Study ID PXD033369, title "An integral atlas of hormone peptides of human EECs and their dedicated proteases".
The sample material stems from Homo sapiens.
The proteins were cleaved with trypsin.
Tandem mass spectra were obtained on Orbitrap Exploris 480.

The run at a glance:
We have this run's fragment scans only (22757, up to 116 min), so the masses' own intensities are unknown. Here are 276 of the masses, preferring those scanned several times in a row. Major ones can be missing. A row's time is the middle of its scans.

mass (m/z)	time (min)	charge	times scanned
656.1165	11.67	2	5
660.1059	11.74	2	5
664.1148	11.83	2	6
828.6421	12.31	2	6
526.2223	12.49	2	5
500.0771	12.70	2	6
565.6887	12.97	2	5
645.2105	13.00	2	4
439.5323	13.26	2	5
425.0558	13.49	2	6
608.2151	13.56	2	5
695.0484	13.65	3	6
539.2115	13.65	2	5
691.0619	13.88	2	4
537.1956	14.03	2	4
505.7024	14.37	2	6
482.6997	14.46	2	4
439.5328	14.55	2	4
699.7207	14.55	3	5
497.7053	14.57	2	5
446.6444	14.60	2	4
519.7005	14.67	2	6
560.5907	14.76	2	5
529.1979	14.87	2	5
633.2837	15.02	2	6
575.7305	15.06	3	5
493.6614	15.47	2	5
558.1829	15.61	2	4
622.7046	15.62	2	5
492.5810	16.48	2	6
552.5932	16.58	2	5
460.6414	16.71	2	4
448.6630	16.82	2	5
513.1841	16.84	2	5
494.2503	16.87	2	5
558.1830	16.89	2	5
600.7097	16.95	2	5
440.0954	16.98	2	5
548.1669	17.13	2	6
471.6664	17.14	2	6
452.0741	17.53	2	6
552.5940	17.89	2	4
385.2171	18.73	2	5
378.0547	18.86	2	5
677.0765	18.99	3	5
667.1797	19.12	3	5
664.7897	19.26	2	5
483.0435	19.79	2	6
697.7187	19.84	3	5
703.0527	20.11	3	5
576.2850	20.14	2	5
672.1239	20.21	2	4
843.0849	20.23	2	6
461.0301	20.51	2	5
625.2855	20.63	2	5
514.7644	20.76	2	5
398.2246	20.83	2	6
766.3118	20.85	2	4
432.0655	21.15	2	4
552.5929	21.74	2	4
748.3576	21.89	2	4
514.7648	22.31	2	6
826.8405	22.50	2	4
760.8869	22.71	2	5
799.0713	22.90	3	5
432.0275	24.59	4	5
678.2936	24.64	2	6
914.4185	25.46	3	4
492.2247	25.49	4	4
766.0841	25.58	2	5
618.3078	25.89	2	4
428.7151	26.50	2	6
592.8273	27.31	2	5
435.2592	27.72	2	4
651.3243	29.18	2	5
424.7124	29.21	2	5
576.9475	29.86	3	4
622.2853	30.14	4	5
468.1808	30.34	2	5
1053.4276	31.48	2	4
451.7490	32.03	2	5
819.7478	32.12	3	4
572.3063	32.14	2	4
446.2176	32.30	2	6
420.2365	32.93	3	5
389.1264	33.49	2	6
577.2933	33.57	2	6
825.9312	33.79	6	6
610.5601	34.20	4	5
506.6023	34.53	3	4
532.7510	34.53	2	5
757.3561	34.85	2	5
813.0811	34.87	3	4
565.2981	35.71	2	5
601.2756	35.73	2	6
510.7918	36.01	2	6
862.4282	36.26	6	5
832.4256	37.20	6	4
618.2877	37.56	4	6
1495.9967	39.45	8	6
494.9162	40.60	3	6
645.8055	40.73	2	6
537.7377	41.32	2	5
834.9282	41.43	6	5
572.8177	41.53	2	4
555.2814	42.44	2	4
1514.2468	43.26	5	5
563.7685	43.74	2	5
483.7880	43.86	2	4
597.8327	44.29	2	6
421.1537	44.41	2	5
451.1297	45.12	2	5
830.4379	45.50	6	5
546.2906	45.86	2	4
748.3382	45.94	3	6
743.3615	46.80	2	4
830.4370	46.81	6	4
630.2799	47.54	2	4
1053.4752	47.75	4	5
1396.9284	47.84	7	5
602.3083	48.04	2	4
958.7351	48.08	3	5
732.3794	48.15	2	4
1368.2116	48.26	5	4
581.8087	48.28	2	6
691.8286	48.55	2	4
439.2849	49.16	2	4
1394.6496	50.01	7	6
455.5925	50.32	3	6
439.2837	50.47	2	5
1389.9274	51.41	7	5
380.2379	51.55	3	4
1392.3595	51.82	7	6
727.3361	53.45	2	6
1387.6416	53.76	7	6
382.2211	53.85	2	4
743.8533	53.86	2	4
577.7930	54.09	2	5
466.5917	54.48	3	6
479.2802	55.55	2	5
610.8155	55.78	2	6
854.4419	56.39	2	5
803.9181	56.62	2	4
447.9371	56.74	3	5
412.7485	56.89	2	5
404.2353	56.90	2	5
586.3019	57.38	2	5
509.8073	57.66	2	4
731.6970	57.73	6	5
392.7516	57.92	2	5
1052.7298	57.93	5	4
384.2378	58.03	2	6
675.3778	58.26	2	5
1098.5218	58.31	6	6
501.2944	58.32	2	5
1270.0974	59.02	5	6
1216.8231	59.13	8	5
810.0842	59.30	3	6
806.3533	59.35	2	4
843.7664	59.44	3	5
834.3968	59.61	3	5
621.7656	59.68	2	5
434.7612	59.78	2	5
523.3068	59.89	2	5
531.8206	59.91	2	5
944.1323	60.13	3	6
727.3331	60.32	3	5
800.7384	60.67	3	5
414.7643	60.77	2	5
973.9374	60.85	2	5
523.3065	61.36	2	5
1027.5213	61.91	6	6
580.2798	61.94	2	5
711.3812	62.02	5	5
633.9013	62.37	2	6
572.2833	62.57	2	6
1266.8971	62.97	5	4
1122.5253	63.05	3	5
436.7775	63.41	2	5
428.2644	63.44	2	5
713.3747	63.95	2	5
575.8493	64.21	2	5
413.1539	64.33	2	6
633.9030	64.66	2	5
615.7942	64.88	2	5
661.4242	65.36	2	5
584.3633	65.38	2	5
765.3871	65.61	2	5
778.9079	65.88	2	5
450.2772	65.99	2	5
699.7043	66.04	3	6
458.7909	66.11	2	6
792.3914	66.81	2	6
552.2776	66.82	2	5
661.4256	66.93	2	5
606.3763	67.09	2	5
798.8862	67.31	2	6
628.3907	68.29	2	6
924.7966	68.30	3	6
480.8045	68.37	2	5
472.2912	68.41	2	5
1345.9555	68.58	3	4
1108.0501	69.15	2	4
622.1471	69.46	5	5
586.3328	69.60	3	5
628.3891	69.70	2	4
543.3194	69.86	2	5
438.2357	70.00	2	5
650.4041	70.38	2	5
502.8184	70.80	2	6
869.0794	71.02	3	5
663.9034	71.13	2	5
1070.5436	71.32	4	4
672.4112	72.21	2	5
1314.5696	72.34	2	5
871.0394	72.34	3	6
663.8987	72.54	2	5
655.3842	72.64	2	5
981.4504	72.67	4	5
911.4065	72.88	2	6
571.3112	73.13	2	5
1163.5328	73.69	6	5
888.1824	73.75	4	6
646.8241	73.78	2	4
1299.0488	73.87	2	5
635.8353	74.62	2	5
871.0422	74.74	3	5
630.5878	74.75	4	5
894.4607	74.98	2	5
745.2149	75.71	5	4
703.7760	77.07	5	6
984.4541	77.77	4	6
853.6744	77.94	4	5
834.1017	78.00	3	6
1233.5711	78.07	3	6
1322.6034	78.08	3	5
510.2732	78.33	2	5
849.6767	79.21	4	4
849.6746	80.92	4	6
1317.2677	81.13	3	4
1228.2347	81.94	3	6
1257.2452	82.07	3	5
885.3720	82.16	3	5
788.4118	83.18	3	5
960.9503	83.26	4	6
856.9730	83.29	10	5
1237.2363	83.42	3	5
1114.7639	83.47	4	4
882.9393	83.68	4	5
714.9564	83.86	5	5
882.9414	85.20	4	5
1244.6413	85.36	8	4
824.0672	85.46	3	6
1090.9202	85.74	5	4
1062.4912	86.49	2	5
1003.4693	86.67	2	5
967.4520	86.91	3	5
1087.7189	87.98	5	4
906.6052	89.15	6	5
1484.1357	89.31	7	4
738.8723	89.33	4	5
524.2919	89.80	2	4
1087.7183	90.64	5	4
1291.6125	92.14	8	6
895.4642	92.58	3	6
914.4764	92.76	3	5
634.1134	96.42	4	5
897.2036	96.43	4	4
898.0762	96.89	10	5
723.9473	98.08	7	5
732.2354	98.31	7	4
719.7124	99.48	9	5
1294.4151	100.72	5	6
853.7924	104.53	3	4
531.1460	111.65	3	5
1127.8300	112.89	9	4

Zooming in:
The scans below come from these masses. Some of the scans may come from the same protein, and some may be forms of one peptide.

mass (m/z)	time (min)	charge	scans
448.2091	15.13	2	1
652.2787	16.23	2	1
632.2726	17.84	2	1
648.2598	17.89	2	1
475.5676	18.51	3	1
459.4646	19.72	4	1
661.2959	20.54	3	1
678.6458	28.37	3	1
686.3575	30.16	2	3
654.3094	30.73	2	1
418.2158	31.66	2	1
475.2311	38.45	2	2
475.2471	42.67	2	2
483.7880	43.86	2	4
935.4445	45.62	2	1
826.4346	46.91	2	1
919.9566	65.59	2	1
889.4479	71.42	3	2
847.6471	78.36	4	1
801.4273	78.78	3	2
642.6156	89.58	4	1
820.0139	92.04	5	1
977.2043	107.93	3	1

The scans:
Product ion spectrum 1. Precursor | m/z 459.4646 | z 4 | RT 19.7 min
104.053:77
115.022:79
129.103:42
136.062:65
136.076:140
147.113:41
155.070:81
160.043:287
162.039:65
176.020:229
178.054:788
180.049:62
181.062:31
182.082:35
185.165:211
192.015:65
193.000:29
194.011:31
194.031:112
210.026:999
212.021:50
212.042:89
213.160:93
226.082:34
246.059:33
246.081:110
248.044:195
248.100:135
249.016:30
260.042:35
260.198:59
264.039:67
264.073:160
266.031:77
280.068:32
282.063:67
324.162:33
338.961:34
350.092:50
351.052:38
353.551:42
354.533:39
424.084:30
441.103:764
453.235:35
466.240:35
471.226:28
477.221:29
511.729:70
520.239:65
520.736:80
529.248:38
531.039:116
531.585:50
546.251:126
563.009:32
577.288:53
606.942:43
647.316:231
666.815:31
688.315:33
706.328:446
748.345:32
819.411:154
Proposed sequence: QNPYSRHSSMPRPDY (confidence 80%)
Protein: Mucin-13 (MUC13, Q9H3R2), if the peptide is right
Assigned peaks:
104.05	immonium M
136.08	immonium Y
182.08	y1
226.08	b2-NH3
324.16	y5++
477.22	b8-NH3++
520.24	b9-H2O++
520.74	b9-NH3++
529.25	b9++
531.59	y13+++
647.32	y5
666.82	y11++
748.35	y12++

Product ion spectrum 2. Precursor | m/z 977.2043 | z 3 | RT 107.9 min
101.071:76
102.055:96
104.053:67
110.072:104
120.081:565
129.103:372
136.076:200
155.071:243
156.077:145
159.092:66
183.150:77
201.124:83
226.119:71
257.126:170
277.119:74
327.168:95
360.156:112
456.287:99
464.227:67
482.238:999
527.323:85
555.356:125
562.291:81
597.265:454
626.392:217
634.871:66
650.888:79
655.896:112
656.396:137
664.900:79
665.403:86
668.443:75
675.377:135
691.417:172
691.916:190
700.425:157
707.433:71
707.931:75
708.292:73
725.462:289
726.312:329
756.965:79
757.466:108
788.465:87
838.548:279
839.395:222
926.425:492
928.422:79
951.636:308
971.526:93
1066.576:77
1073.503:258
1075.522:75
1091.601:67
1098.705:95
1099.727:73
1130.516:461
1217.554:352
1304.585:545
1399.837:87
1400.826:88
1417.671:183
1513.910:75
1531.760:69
Proposed sequence: AVKDLVVLLFETALLSSGFSLEDPQTH (confidence 99%)
Protein: Heat shock protein HSP 90-beta (HSP90AB1, P08238) (or a close relative)
Assigned peaks:
101.07	immonium Q
102.06	immonium E
110.07	immonium H
120.08	immonium F
156.08	y1
201.12	LS internal
226.12	PQ internal
257.13	y2
277.12	FE internal
327.17	PQT internal
456.29	VKDL internal
464.23	y4-H2O
482.24	y4
527.32	b5
597.27	y5
626.39	b6
655.90	b12-H2O++
656.40	b12-NH3++
664.90	b12++
665.40	b12++ 13C
691.42	b13-H2O++
691.92	b13-NH3++
700.43	b13++
708.29	y6-H2O
725.46	b7
726.31	y6
756.97	b14++
757.47	b14++ 13C
838.55	b8
839.40	y7
926.43	y8
951.64	b9
971.53	parent-NH3+++
1073.50	y9
1098.71	b10
1130.52	y10
1217.55	y11
1304.59	y12
1399.84	b13
1417.67	y13

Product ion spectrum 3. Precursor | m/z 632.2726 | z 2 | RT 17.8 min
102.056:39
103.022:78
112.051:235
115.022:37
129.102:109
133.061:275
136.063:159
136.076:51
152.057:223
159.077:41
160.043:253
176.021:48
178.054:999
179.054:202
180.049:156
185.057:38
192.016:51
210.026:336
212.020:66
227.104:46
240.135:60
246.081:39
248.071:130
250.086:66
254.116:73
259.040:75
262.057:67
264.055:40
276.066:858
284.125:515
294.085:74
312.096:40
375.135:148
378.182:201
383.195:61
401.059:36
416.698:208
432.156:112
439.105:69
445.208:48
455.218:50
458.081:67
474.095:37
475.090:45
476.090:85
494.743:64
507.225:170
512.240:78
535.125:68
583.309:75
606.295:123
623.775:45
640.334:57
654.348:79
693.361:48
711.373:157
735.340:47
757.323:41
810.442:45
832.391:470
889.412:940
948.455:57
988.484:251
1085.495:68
Proposed sequence: DC(cam)VGPEVEKAC(cam) (confidence 99%)
Protein: Phosphoglycerate kinase 1 (PGK1, P00558)
Assigned peaks:
102.06	immonium E
227.10	PE internal
248.07	a2
250.09	y2
276.07	b2
284.13	GPE internal
375.14	b3
378.18	y3
383.20	VGPE internal
416.70	y7++
432.16	b4
445.21	y8++
455.22	PEVE internal
494.74	y9++
507.23	y4
583.31	PEVEK internal
606.30	y5
654.35	PEVEKA internal
735.34	y6
757.32	b7
832.39	y7
889.41	y8
988.48	y9
1085.50	b10

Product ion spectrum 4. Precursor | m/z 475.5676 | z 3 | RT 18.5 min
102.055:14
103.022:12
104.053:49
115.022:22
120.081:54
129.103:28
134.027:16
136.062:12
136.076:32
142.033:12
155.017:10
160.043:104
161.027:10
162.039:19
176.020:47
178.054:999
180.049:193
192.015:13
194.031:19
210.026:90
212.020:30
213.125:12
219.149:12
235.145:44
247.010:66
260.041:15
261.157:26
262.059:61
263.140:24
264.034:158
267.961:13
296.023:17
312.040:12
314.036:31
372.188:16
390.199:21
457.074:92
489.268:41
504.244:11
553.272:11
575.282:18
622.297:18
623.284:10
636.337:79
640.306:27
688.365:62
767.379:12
Proposed sequence: EQKGQSMFVENK (confidence 90%)
Protein: G-protein coupled receptor family C group 5 member C (GPRC5C, Q9NQ84)
Assigned peaks:
102.06	a1
104.05	immonium M
120.08	immonium F
129.10	y1-H2O
261.16	y2
372.19	y3-H2O
390.20	y3
489.27	y4
553.27	b5-H2O
636.34	y5
640.31	b6-H2O
767.38	y6

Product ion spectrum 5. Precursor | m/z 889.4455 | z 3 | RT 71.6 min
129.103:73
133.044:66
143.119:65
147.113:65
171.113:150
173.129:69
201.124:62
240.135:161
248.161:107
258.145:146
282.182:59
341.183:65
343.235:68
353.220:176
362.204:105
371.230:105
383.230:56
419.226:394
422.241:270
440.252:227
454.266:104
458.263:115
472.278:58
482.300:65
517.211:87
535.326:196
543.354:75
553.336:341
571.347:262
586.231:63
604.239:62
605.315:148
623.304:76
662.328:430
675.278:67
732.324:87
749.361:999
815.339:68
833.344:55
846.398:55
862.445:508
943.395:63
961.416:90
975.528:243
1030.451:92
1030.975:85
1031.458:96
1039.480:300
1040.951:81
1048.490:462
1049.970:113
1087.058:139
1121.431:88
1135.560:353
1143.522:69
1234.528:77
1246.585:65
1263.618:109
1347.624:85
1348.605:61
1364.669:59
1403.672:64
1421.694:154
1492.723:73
Proposed sequence: VASISLPTSC(cam)ASAGTQC(cam)LISGWGNTK (confidence 99%)
Protein: Serine protease 1 (PRSS1, P00760, Bos taurus), a common contaminant
Assigned peaks:
129.10	y1-H2O
133.04	immonium C(cam)
143.12	a2
147.11	y1
171.11	b2
173.13	SI-CO internal
201.12	SI internal
240.14	b3-H2O
248.16	y2
258.15	b3
343.24	a4
353.22	b4-H2O
362.20	y3
371.23	b4
419.23	y4
440.25	b5-H2O
458.26	b5
517.21	PTSC(cam)A internal
543.35	a6
553.34	b6-H2O
571.35	b6
604.24	PTSC(cam)AS internal
623.30	y11-H2O++
662.33	y6
749.36	y7
862.45	y8
975.53	y9
1039.48	y20-H2O++
1048.49	y20++
1135.56	y10
1246.59	y11-NH3
1263.62	y11
1364.67	y12
1421.69	y13
1492.72	y14

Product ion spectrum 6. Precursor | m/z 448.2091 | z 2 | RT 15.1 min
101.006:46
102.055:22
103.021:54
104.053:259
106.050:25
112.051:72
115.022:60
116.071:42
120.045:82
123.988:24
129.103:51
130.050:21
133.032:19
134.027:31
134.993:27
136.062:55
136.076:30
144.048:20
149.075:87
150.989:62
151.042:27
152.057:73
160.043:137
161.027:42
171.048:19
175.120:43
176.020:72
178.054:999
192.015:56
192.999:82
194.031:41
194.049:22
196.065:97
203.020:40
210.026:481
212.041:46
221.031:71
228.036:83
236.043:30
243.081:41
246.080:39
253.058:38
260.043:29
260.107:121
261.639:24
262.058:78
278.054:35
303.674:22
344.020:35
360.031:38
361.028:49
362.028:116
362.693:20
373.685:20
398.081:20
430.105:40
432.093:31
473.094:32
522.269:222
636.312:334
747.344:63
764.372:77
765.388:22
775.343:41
Proposed sequence: MQNPYSR (confidence 95%)
Protein: Mucin-13 (MUC13, Q9H3R2)
Assigned peaks:
104.05	immonium M
136.08	immonium Y
175.12	y1
243.08	b2-NH3
260.11	b2
261.64	y4++
373.69	y6-H2O++
522.27	y4
636.31	y5
747.34	y6-NH3
764.37	y6

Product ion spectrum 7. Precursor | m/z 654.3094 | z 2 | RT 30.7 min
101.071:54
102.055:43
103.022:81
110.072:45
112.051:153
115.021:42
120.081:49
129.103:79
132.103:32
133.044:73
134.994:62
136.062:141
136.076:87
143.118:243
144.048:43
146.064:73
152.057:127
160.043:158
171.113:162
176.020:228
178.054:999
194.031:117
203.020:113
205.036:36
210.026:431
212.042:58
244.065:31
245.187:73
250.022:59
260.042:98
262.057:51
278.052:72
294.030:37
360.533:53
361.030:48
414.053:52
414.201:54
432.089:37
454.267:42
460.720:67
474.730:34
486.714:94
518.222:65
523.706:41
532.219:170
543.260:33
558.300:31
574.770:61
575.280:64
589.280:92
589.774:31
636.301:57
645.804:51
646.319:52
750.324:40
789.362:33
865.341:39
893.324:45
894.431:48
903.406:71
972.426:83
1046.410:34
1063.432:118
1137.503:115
Proposed sequence: AVNEKSC(cam)NC(cam)LL (confidence 99%)
Protein: Alpha-enolase (ENO1, P06733)
Assigned peaks:
102.06	immonium E
132.10	y1
133.04	immonium C(cam)
143.12	a2
171.11	b2
245.19	y2
414.20	b4
523.71	b9-NH3++
532.22	b9++
645.80	parent-NH3++
789.36	b7
894.43	y7
903.41	b8
1046.41	b9-NH3
1063.43	b9
1137.50	y9

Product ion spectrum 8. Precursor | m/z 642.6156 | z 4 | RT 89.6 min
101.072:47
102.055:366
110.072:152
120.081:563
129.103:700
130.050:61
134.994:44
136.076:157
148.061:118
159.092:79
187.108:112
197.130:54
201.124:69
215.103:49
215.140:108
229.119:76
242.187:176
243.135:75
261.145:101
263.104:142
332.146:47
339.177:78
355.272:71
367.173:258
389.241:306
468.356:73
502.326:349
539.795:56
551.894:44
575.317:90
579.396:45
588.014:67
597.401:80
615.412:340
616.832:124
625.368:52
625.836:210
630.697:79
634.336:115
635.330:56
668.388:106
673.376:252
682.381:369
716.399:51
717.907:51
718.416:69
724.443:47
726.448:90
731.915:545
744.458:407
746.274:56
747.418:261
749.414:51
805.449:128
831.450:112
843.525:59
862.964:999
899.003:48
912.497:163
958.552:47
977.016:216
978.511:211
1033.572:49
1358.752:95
Proposed sequence: ATGHPGIIPPHATLVFDVELLKLE (confidence 99%)
Protein: Peptidyl-prolyl cis-trans isomerase FKBP1A (FKBP1A, P62942) (or a close relative)
Assigned peaks:
102.06	immonium E
110.07	immonium H
120.08	immonium F
130.05	y1-H2O
148.06	y1
187.11	DV-CO internal
197.13	TL-H2O internal
201.12	VE-CO internal
215.10	DV internal
215.14	TL internal
229.12	VE internal
242.19	LK internal
243.14	y2-H2O
261.15	y2
263.10	FD internal
339.18	a4
355.27	LLK internal
367.17	b4
389.24	y3
468.36	LLKL internal
502.33	y4
539.80	b11++
575.32	b12++
597.40	y5-H2O
615.41	y5
616.83	b13-H2O++
625.84	b13++
634.34	b7
673.38	b14-H2O++
682.38	b14++
726.45	y6-H2O
731.92	b15++
744.46	y6
747.42	b8
805.45	b16++
843.53	y7
862.96	b17++
912.50	b18++
958.55	y8
977.02	b19++
1033.57	b20++

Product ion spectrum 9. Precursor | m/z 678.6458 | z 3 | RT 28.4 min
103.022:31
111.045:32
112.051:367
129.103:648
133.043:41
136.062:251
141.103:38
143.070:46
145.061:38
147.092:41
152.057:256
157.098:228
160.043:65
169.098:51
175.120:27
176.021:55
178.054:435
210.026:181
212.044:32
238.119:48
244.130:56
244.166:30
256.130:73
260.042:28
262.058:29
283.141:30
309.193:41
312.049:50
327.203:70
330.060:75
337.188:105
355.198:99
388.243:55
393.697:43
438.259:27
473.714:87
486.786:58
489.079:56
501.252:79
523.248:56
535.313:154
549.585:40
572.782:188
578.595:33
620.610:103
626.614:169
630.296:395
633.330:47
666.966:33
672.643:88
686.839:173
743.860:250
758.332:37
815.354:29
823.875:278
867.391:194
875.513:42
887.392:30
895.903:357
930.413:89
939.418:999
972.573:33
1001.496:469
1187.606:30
Proposed sequence: GVSGSC(cam)NIDVVC(cam)PEGDGRR (confidence 99%)
Protein: Protease 1 (P15636, Achromobacter lyticus), a common contaminant
Assigned peaks:
129.10	a2
133.04	immonium C(cam)
145.06	SG internal
157.10	b2
175.12	y1
244.13	b3
283.14	b4-H2O
388.24	y3
393.70	y7++
473.71	y8++
523.25	y9++
572.78	y10++
626.61	y17+++
630.30	y11++
672.64	parent-H2O+++
686.84	y12++
743.86	y13++
815.35	y14-NH3++
823.88	y14++
867.39	y15++
887.39	y16-NH3++
895.90	y16++
930.41	b18++
939.42	y17++

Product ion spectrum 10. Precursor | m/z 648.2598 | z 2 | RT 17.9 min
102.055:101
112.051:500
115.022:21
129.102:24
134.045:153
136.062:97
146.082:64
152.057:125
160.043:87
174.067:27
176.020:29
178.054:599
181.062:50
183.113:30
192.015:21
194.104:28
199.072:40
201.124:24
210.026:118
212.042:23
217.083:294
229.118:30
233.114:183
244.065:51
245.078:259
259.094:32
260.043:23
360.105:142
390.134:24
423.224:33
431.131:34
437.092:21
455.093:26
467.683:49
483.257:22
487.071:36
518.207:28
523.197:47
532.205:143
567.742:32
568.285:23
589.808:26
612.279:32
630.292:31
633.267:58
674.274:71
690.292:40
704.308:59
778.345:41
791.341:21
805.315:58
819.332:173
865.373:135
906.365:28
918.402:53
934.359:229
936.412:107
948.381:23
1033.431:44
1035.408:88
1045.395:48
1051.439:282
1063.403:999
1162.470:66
Proposed sequence: DEDASRMEEVD (confidence 99%)
Protein: Heat shock protein HSP 90-beta (HSP90AB1, P08238) (or a close relative)
Assigned peaks:
102.06	immonium E
134.05	y1
201.12	EV-CO internal
217.08	a2
229.12	EV internal
233.11	y2
245.08	b2
259.09	EE internal
360.11	b3
390.13	MEE internal
467.68	b8++
523.20	b9-H2O++
532.21	b9++
674.27	b6
778.35	y6
805.32	b7
865.37	y7
906.37	a8
918.40	y8-H2O
934.36	b8
936.41	y8
1033.43	y9-H2O
1035.41	a9
1045.40	b9-H2O
1051.44	y9
1063.40	b9
1162.47	b10

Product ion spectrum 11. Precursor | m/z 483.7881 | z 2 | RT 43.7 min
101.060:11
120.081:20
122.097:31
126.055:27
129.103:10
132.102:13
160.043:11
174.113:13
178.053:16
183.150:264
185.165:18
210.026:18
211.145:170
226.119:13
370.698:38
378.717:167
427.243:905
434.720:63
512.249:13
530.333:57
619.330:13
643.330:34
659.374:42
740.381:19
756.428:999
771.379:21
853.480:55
Proposed sequence: LPPEERLI (confidence 99%)
Protein: Protein crumbs homolog 3 (CRB3, Q9BUF7)
Assigned peaks:
132.10	y1
183.15	a2
211.15	b2
378.72	y6++
427.24	y7++
512.25	PEER internal
530.33	y4
659.37	y5
756.43	y6
853.48	y7

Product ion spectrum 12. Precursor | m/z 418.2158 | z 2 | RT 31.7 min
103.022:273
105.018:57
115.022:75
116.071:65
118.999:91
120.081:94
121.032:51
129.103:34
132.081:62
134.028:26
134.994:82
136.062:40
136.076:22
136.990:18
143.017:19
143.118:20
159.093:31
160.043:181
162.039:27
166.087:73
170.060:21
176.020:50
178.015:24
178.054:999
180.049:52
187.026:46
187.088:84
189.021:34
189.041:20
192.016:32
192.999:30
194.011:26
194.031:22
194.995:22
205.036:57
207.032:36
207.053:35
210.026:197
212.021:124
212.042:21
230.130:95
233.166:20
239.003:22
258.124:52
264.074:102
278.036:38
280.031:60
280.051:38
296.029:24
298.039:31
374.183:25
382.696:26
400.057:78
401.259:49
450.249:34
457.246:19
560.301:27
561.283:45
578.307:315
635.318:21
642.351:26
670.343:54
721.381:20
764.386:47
Proposed sequence: AWQRGAF (confidence 90%)
Protein: Protein kinase C and casein kinase substrate in neurons protein 3 (PACSIN3, Q9UKS6)
Assigned peaks:
120.08	immonium F
159.09	immonium W
166.09	y1
230.13	a2
258.12	b2
374.18	y6-NH3++
382.70	y6++
450.25	y4
561.28	y5-NH3
578.31	y5
642.35	a6
670.34	b6
764.39	y6

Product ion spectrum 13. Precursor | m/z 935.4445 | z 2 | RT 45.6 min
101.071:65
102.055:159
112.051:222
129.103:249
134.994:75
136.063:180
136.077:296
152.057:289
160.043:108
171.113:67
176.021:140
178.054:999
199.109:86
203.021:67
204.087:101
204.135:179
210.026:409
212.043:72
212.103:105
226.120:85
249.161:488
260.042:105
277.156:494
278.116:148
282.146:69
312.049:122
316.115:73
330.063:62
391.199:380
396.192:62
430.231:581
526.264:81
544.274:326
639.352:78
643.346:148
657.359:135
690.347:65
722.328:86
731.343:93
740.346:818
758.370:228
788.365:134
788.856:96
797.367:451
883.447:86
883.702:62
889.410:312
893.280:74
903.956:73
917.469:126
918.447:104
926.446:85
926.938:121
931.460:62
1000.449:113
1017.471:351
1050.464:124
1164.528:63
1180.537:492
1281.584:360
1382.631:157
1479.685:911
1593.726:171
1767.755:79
Proposed sequence: LYNPTTYQMDVNPEGK (confidence 99%)
Protein: Epidermal growth factor receptor (EGFR, P00533)
Assigned peaks:
101.07	immonium Q
102.06	immonium E
129.10	y1-H2O
136.08	immonium Y
171.11	PT-CO internal
199.11	PT internal
204.14	y2
212.10	NP internal
249.16	a2
277.16	b2
278.12	YN internal
391.20	b3
430.23	y4
526.26	y5-H2O
544.27	y5
643.35	y6
690.35	b6
731.34	y13-H2O++
740.35	y13++
758.37	y7
788.37	y14-H2O++
788.86	y14-NH3++
797.37	y14++
889.41	y8
1000.45	y9-NH3
1017.47	y9
1180.54	y10
1281.58	y11
1382.63	y12
1479.69	y13
1593.73	y14

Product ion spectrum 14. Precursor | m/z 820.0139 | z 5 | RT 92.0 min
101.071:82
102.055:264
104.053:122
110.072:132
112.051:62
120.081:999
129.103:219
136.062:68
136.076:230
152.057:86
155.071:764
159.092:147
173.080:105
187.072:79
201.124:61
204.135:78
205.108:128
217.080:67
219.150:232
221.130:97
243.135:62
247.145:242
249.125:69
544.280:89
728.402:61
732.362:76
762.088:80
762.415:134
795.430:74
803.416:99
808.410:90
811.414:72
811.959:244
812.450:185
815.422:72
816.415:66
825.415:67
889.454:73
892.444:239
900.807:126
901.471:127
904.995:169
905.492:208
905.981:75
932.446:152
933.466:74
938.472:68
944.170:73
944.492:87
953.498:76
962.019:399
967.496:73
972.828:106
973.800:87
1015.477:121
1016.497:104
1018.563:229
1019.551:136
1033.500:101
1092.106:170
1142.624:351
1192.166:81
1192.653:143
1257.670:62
Proposed sequence: VFIEGADAETFSEGEMVTFINWGNLNITKIHKNADGK (confidence 90%)
Protein: Bifunctional glutamate/proline--tRNA ligase (EPRS1, P07814)
Assigned peaks:
102.06	immonium E
104.05	immonium M
110.07	immonium H
120.08	immonium F
129.10	y1-H2O
159.09	immonium W
187.07	EG internal
201.12	VT internal
204.14	y2
219.15	a2
221.13	TF-CO internal
243.14	IE internal
247.15	b2
249.13	TF internal
728.40	y19+++
732.36	b7
762.09	y20+++
811.96	y15++
816.42	parent-H2O^5
900.81	y24+++
905.00	y16++
905.49	y16++ 13C
932.45	b9
953.50	y17-NH3++
962.02	y17++
972.83	y26+++
1015.48	b10-H2O
1018.56	y18++
1033.50	b10
1092.11	y19++
1142.62	y20++
1192.17	y21++
1257.67	y22++

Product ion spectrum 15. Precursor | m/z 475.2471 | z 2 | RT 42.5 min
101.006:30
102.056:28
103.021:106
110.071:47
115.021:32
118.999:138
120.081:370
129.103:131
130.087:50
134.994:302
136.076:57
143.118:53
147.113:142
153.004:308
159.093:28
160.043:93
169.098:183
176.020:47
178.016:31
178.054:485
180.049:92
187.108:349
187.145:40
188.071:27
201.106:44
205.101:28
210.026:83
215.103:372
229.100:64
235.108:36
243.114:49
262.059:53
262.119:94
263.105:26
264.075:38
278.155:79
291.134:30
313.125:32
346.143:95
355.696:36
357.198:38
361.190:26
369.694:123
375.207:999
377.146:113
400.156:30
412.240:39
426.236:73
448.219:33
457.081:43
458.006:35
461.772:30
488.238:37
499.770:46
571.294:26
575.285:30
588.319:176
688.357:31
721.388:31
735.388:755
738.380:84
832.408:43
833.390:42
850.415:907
Proposed sequence: VDFNVPMK (confidence 99%)
Protein: Phosphoglycerate kinase 1 (PGK1, P00558) (or a close relative)
Assigned peaks:
120.08	immonium F
129.10	y1-H2O
130.09	y1-NH3
147.11	y1
187.11	a2
201.11	PM-CO internal
215.10	b2
229.10	PM internal
235.11	DF-CO internal
262.12	FN internal
263.11	DF internal
278.16	y2
357.20	y3-H2O
361.19	FNV internal
375.21	y3
377.15	DFN internal
571.29	y5-NH3
575.29	b5
588.32	y5
735.39	y6
832.41	y7-H2O
833.39	y7-NH3
850.42	y7

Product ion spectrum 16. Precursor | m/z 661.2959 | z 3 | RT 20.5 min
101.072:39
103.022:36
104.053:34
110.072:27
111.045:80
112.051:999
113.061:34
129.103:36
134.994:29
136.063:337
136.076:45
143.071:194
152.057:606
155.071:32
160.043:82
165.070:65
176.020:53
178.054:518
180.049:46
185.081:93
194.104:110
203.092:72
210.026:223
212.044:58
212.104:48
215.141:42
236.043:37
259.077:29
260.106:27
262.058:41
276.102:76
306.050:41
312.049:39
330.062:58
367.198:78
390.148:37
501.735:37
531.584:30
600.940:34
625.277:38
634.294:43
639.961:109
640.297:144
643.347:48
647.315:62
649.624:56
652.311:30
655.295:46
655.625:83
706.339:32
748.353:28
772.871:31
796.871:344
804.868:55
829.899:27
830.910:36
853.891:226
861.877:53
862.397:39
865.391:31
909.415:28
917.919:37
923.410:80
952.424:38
Proposed sequence: M(ox)QNPYSRHSSMPRPDY (confidence 90%)
Protein: Mucin-13 (MUC13, Q9H3R2)
Assigned peaks:
101.07	immonium Q
104.05	immonium M
110.07	immonium H
136.08	immonium Y
212.10	b2-CH4SO
259.08	b2-NH3
276.10	b2
390.15	b3
531.58	y13+++
639.96	parent-CH4SO+++
640.30	parent-CH4SO+++ 13C
647.32	y5
655.30	parent-H2O+++
655.63	parent-NH3+++
748.35	y12++
796.87	y13++
853.89	y14++
865.39	y7
909.42	y15-NH3++
917.92	y15++
952.42	y8

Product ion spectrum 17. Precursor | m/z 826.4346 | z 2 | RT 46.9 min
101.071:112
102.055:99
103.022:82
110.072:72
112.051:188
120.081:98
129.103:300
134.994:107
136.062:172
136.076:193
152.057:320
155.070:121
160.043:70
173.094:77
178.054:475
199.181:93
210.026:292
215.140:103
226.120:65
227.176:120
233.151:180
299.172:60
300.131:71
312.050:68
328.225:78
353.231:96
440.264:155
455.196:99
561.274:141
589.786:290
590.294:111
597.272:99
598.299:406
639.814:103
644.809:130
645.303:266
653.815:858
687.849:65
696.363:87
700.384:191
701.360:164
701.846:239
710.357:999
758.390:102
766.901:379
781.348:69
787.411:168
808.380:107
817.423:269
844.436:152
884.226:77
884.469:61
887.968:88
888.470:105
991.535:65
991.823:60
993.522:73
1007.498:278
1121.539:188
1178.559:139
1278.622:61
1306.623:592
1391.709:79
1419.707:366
Proposed sequence: RPVSPYSGYNGQLLT (confidence 99%)
Protein: G-protein coupled receptor family C group 5 member C (GPRC5C, Q9NQ84)
Assigned peaks:
101.07	immonium Q
102.06	y1-H2O
136.08	immonium Y
199.18	LL-CO internal
215.14	y2-H2O
227.18	LL internal
233.15	y2
299.17	GQL internal
300.13	NGQ internal
328.23	y3-H2O
353.23	b3
440.26	b4
561.27	b10++
589.79	b11++
644.81	b12-H2O++
645.30	b12-NH3++
653.82	b12++
700.38	b6
701.85	b13-NH3++
710.36	b13++
758.39	b14-NH3++
766.90	b14++
787.41	b7
817.42	parent-H2O++
844.44	b8
1007.50	b9
1121.54	b10
1178.56	b11
1278.62	a12
1306.62	b12
1391.71	a13
1419.71	b13

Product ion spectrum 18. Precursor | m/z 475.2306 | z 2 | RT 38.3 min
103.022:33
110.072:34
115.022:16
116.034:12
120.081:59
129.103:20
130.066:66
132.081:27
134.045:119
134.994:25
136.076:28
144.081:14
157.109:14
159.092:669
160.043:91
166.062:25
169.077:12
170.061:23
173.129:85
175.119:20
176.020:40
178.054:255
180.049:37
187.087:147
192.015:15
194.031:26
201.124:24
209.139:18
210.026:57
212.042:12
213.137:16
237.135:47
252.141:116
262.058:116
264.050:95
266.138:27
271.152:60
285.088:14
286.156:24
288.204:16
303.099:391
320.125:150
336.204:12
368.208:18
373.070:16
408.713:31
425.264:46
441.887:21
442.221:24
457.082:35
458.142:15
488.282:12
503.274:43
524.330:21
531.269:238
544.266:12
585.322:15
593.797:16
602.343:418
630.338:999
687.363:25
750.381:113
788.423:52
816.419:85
Proposed sequence: RNPYVWD (confidence 95%)
Protein: G-protein coupled receptor family C group 5 member C (GPRC5C, Q9NQ84)
Assigned peaks:
116.03	y1-H2O
134.05	y1
136.08	immonium Y
159.09	immonium W
266.14	b4++
271.15	b2
286.16	VW internal
320.13	y2
368.21	b3
408.71	b6++
503.27	a4
531.27	b4
602.34	a5
630.34	b5
788.42	a6
816.42	b6

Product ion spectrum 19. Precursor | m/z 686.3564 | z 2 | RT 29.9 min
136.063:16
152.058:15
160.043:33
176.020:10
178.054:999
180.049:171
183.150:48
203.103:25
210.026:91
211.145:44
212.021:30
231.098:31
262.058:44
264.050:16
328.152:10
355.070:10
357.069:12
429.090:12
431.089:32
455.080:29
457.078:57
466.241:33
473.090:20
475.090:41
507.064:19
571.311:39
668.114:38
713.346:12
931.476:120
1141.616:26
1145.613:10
Proposed sequence: TEPLPEKTQESL (confidence 60%)
Protein: Isoform 2 of Tumor protein D52 (TPD52, P55327-2) (or a close relative), if the peptide is right
Assigned peaks:
203.10	a2
231.10	b2
328.15	b3
466.24	y8++
571.31	y10++
931.48	y8
1141.62	y10

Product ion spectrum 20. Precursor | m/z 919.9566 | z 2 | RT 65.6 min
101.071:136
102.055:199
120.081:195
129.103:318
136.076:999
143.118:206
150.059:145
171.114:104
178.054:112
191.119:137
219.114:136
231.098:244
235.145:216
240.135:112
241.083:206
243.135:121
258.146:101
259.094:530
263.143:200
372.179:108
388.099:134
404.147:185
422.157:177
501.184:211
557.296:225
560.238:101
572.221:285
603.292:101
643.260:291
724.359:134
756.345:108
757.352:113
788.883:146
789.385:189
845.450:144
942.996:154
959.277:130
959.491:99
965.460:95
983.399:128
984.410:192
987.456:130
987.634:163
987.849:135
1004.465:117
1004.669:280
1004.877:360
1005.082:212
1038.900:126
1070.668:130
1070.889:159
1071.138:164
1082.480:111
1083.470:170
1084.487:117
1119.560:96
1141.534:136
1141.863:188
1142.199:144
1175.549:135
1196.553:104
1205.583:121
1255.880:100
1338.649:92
Proposed sequence: AFLEKQQSGSELEELM (confidence 75%)
Protein: Epidermal growth factor receptor kinase substrate 8-like protein 2 (EPS8L2, Q9H6S3), if the peptide is right
Assigned peaks:
101.07	immonium Q
102.06	immonium E
120.08	immonium F
150.06	y1
191.12	a2
219.11	b2
263.14	y2
603.29	b11++
724.36	b13++
788.88	b14++
789.39	b14++ 13C
845.45	b7
1205.58	b11

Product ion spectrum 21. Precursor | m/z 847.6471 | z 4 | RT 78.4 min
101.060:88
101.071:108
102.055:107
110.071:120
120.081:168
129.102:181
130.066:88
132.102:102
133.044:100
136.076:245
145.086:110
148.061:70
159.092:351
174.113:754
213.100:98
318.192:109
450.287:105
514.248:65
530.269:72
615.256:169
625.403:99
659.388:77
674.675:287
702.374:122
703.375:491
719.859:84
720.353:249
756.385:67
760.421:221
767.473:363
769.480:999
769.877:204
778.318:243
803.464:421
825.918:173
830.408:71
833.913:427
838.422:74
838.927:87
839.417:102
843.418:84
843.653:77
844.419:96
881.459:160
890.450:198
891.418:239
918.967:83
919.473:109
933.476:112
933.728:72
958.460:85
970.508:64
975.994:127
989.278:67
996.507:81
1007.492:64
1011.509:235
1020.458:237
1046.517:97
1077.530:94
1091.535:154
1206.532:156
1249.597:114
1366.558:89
Proposed sequence: MREC(cam)ISIHVGQAGVQIGNAC(cam)WELYC(cam)LEHG (confidence 99%)
Protein: Tubulin alpha-1B chain (TUBA1B, P68363) (or a close relative)
Assigned peaks:
101.07	immonium Q
102.06	immonium E
110.07	immonium H
133.04	immonium C(cam)
136.08	immonium Y
159.09	immonium W
213.10	y2
514.25	b8++
615.26	y5
674.68	b19+++
720.35	b13++
769.88	b14++
778.32	y6
833.91	b15++
881.46	b16-H2O++
890.45	b16++
891.42	y7
918.97	b17++
919.47	b17++ 13C
975.99	b18++
1011.51	b19++
1020.46	y8
1091.54	b20++
1206.53	y9
1249.60	y22++
1366.56	y10

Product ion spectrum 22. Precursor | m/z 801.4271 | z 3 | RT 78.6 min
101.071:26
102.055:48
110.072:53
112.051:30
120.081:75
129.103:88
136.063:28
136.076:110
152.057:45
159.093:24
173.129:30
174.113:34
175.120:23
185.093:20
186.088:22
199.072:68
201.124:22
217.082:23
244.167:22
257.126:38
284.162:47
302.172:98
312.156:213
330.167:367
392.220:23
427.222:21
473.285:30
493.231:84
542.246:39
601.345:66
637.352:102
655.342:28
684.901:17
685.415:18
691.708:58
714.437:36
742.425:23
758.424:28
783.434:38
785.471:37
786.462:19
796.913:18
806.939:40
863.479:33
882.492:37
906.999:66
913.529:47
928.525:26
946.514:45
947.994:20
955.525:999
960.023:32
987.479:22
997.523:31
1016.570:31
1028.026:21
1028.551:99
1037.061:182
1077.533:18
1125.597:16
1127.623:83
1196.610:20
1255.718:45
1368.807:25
Proposed sequence: (ac)-SSLYPSLEDLKVDQAIQAQVR (confidence 99%)
Protein: Syntenin-2 (SDCBP2, Q9H190)
Assigned peaks:
101.07	immonium Q
102.06	a1
136.08	immonium Y
173.13	SL-CO internal
175.12	y1
185.09	PS internal
199.07	b2-H2O
201.12	SL internal
217.08	b2
302.17	a3
312.16	b3-H2O
330.17	b3
427.22	PSLE internal
473.29	y4
493.23	b4
542.25	PSLED internal
601.35	y5
684.90	y12++
691.71	y18+++
714.44	y6
742.43	y13++
785.47	y7
806.94	y14++
863.48	y15++
907.00	y16++
913.53	y8
946.51	y17-H2O++
955.53	y17++
1028.55	y9
1037.06	y18++
1127.62	y10
1255.72	y11
1368.81	y12

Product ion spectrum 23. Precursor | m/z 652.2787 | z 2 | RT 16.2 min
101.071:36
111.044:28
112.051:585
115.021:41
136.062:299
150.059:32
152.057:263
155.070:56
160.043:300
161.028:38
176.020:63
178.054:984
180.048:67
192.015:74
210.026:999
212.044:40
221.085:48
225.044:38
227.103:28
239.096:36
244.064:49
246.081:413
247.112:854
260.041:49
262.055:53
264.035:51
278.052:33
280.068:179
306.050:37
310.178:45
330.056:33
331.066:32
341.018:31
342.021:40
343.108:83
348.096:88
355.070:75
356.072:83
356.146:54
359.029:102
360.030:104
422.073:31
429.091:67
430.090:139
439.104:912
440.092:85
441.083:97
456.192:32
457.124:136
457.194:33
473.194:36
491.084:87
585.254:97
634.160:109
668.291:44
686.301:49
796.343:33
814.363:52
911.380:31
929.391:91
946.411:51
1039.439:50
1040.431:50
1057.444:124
Proposed sequence: PEETQTQDQPM (confidence 99%)
Protein: Heat shock protein HSP 90-alpha (HSP90AA1, P07900) (or a close relative)
Assigned peaks:
101.07	immonium Q
150.06	y1
227.10	b2
247.11	y2
356.15	b3
457.19	b4
585.25	b5
668.29	b6-H2O
686.30	b6
796.34	b7-H2O
814.36	b7
911.38	b8-H2O
929.39	b8
1039.44	b9-H2O
1057.44	b9

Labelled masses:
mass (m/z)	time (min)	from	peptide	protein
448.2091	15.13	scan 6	MQNPYSR	MUC13
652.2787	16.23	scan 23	PEETQTQDQPM	HSP90AA1 (or a close relative)
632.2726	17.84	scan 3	DC(cam)VGPEVEKAC(cam)	PGK1
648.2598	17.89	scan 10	DEDASRMEEVD	HSP90AB1 (or a close relative)
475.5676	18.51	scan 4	EQKGQSMFVENK	GPRC5C
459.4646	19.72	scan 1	QNPYSRHSSMPRPDY (uncertain)	MUC13, if the peptide is right
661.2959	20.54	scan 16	M(ox)QNPYSRHSSMPRPDY	MUC13
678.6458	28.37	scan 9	GVSGSC(cam)NIDVVC(cam)PEGDGRR	Protease 1 (P15636) of Achromobacter lyticus, a contaminant
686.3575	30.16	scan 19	TEPLPEKTQESL (uncertain)	TPD52 (or a close relative), if the peptide is right
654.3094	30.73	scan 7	AVNEKSC(cam)NC(cam)LL	ENO1
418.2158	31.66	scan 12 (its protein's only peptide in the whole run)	AWQRGAF	PACSIN3 (rests on one peptide)
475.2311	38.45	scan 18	RNPYVWD	GPRC5C
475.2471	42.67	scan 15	VDFNVPMK	PGK1 (or a close relative)
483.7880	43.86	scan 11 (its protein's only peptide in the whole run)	LPPEERLI	CRB3 (rests on one peptide)
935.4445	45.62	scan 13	LYNPTTYQMDVNPEGK	EGFR
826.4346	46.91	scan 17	RPVSPYSGYNGQLLT	GPRC5C
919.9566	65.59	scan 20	AFLEKQQSGSELEELM (uncertain)	EPS8L2, if the peptide is right
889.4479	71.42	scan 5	VASISLPTSC(cam)ASAGTQC(cam)LISGWGNTK	PRSS1 of Bos taurus, a contaminant
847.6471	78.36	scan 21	MREC(cam)ISIHVGQAGVQIGNAC(cam)WELYC(cam)LEHG	TUBA1B (or a close relative)
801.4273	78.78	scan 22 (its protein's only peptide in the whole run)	(ac)-SSLYPSLEDLKVDQAIQAQVR	SDCBP2 (rests on one peptide)
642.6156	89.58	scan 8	ATGHPGIIPPHATLVFDVELLKLE	FKBP1A (or a close relative)
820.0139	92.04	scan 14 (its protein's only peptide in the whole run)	VFIEGADAETFSEGEMVTFINWGNLNITKIHKNADGK	EPRS1 (rests on one peptide)
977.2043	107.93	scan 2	AVKDLVVLLFETALLSSGFSLEDPQTH	HSP90AB1 (or a close relative)

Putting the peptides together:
- Scans 2 and 10: 2 peptides of Heat shock protein HSP 90-beta (HSP90AB1, P08238). These scans cover residues 650-676 and 714-724 of its 724 residues. Each could also come from a close relative.
- Scans 3 and 15: 2 peptides of Phosphoglycerate kinase 1 (PGK1, P00558). These scans cover residues 23-30 and 98-108 of its 417 residues. 1 of the peptides could also come from a close relative.
- Scans 4, 17 and 18: 3 peptides of G-protein coupled receptor family C group 5 member C (GPRC5C, Q9NQ84). These scans cover residues 330-341, 353-367 and 435-441 of its 441 residues.
- Scans 6 and 16: 2 peptides of Mucin-13 (MUC13, Q9H3R2). These scans cover residues 497-512 of its 512 residues. Scan 1 may belong here too.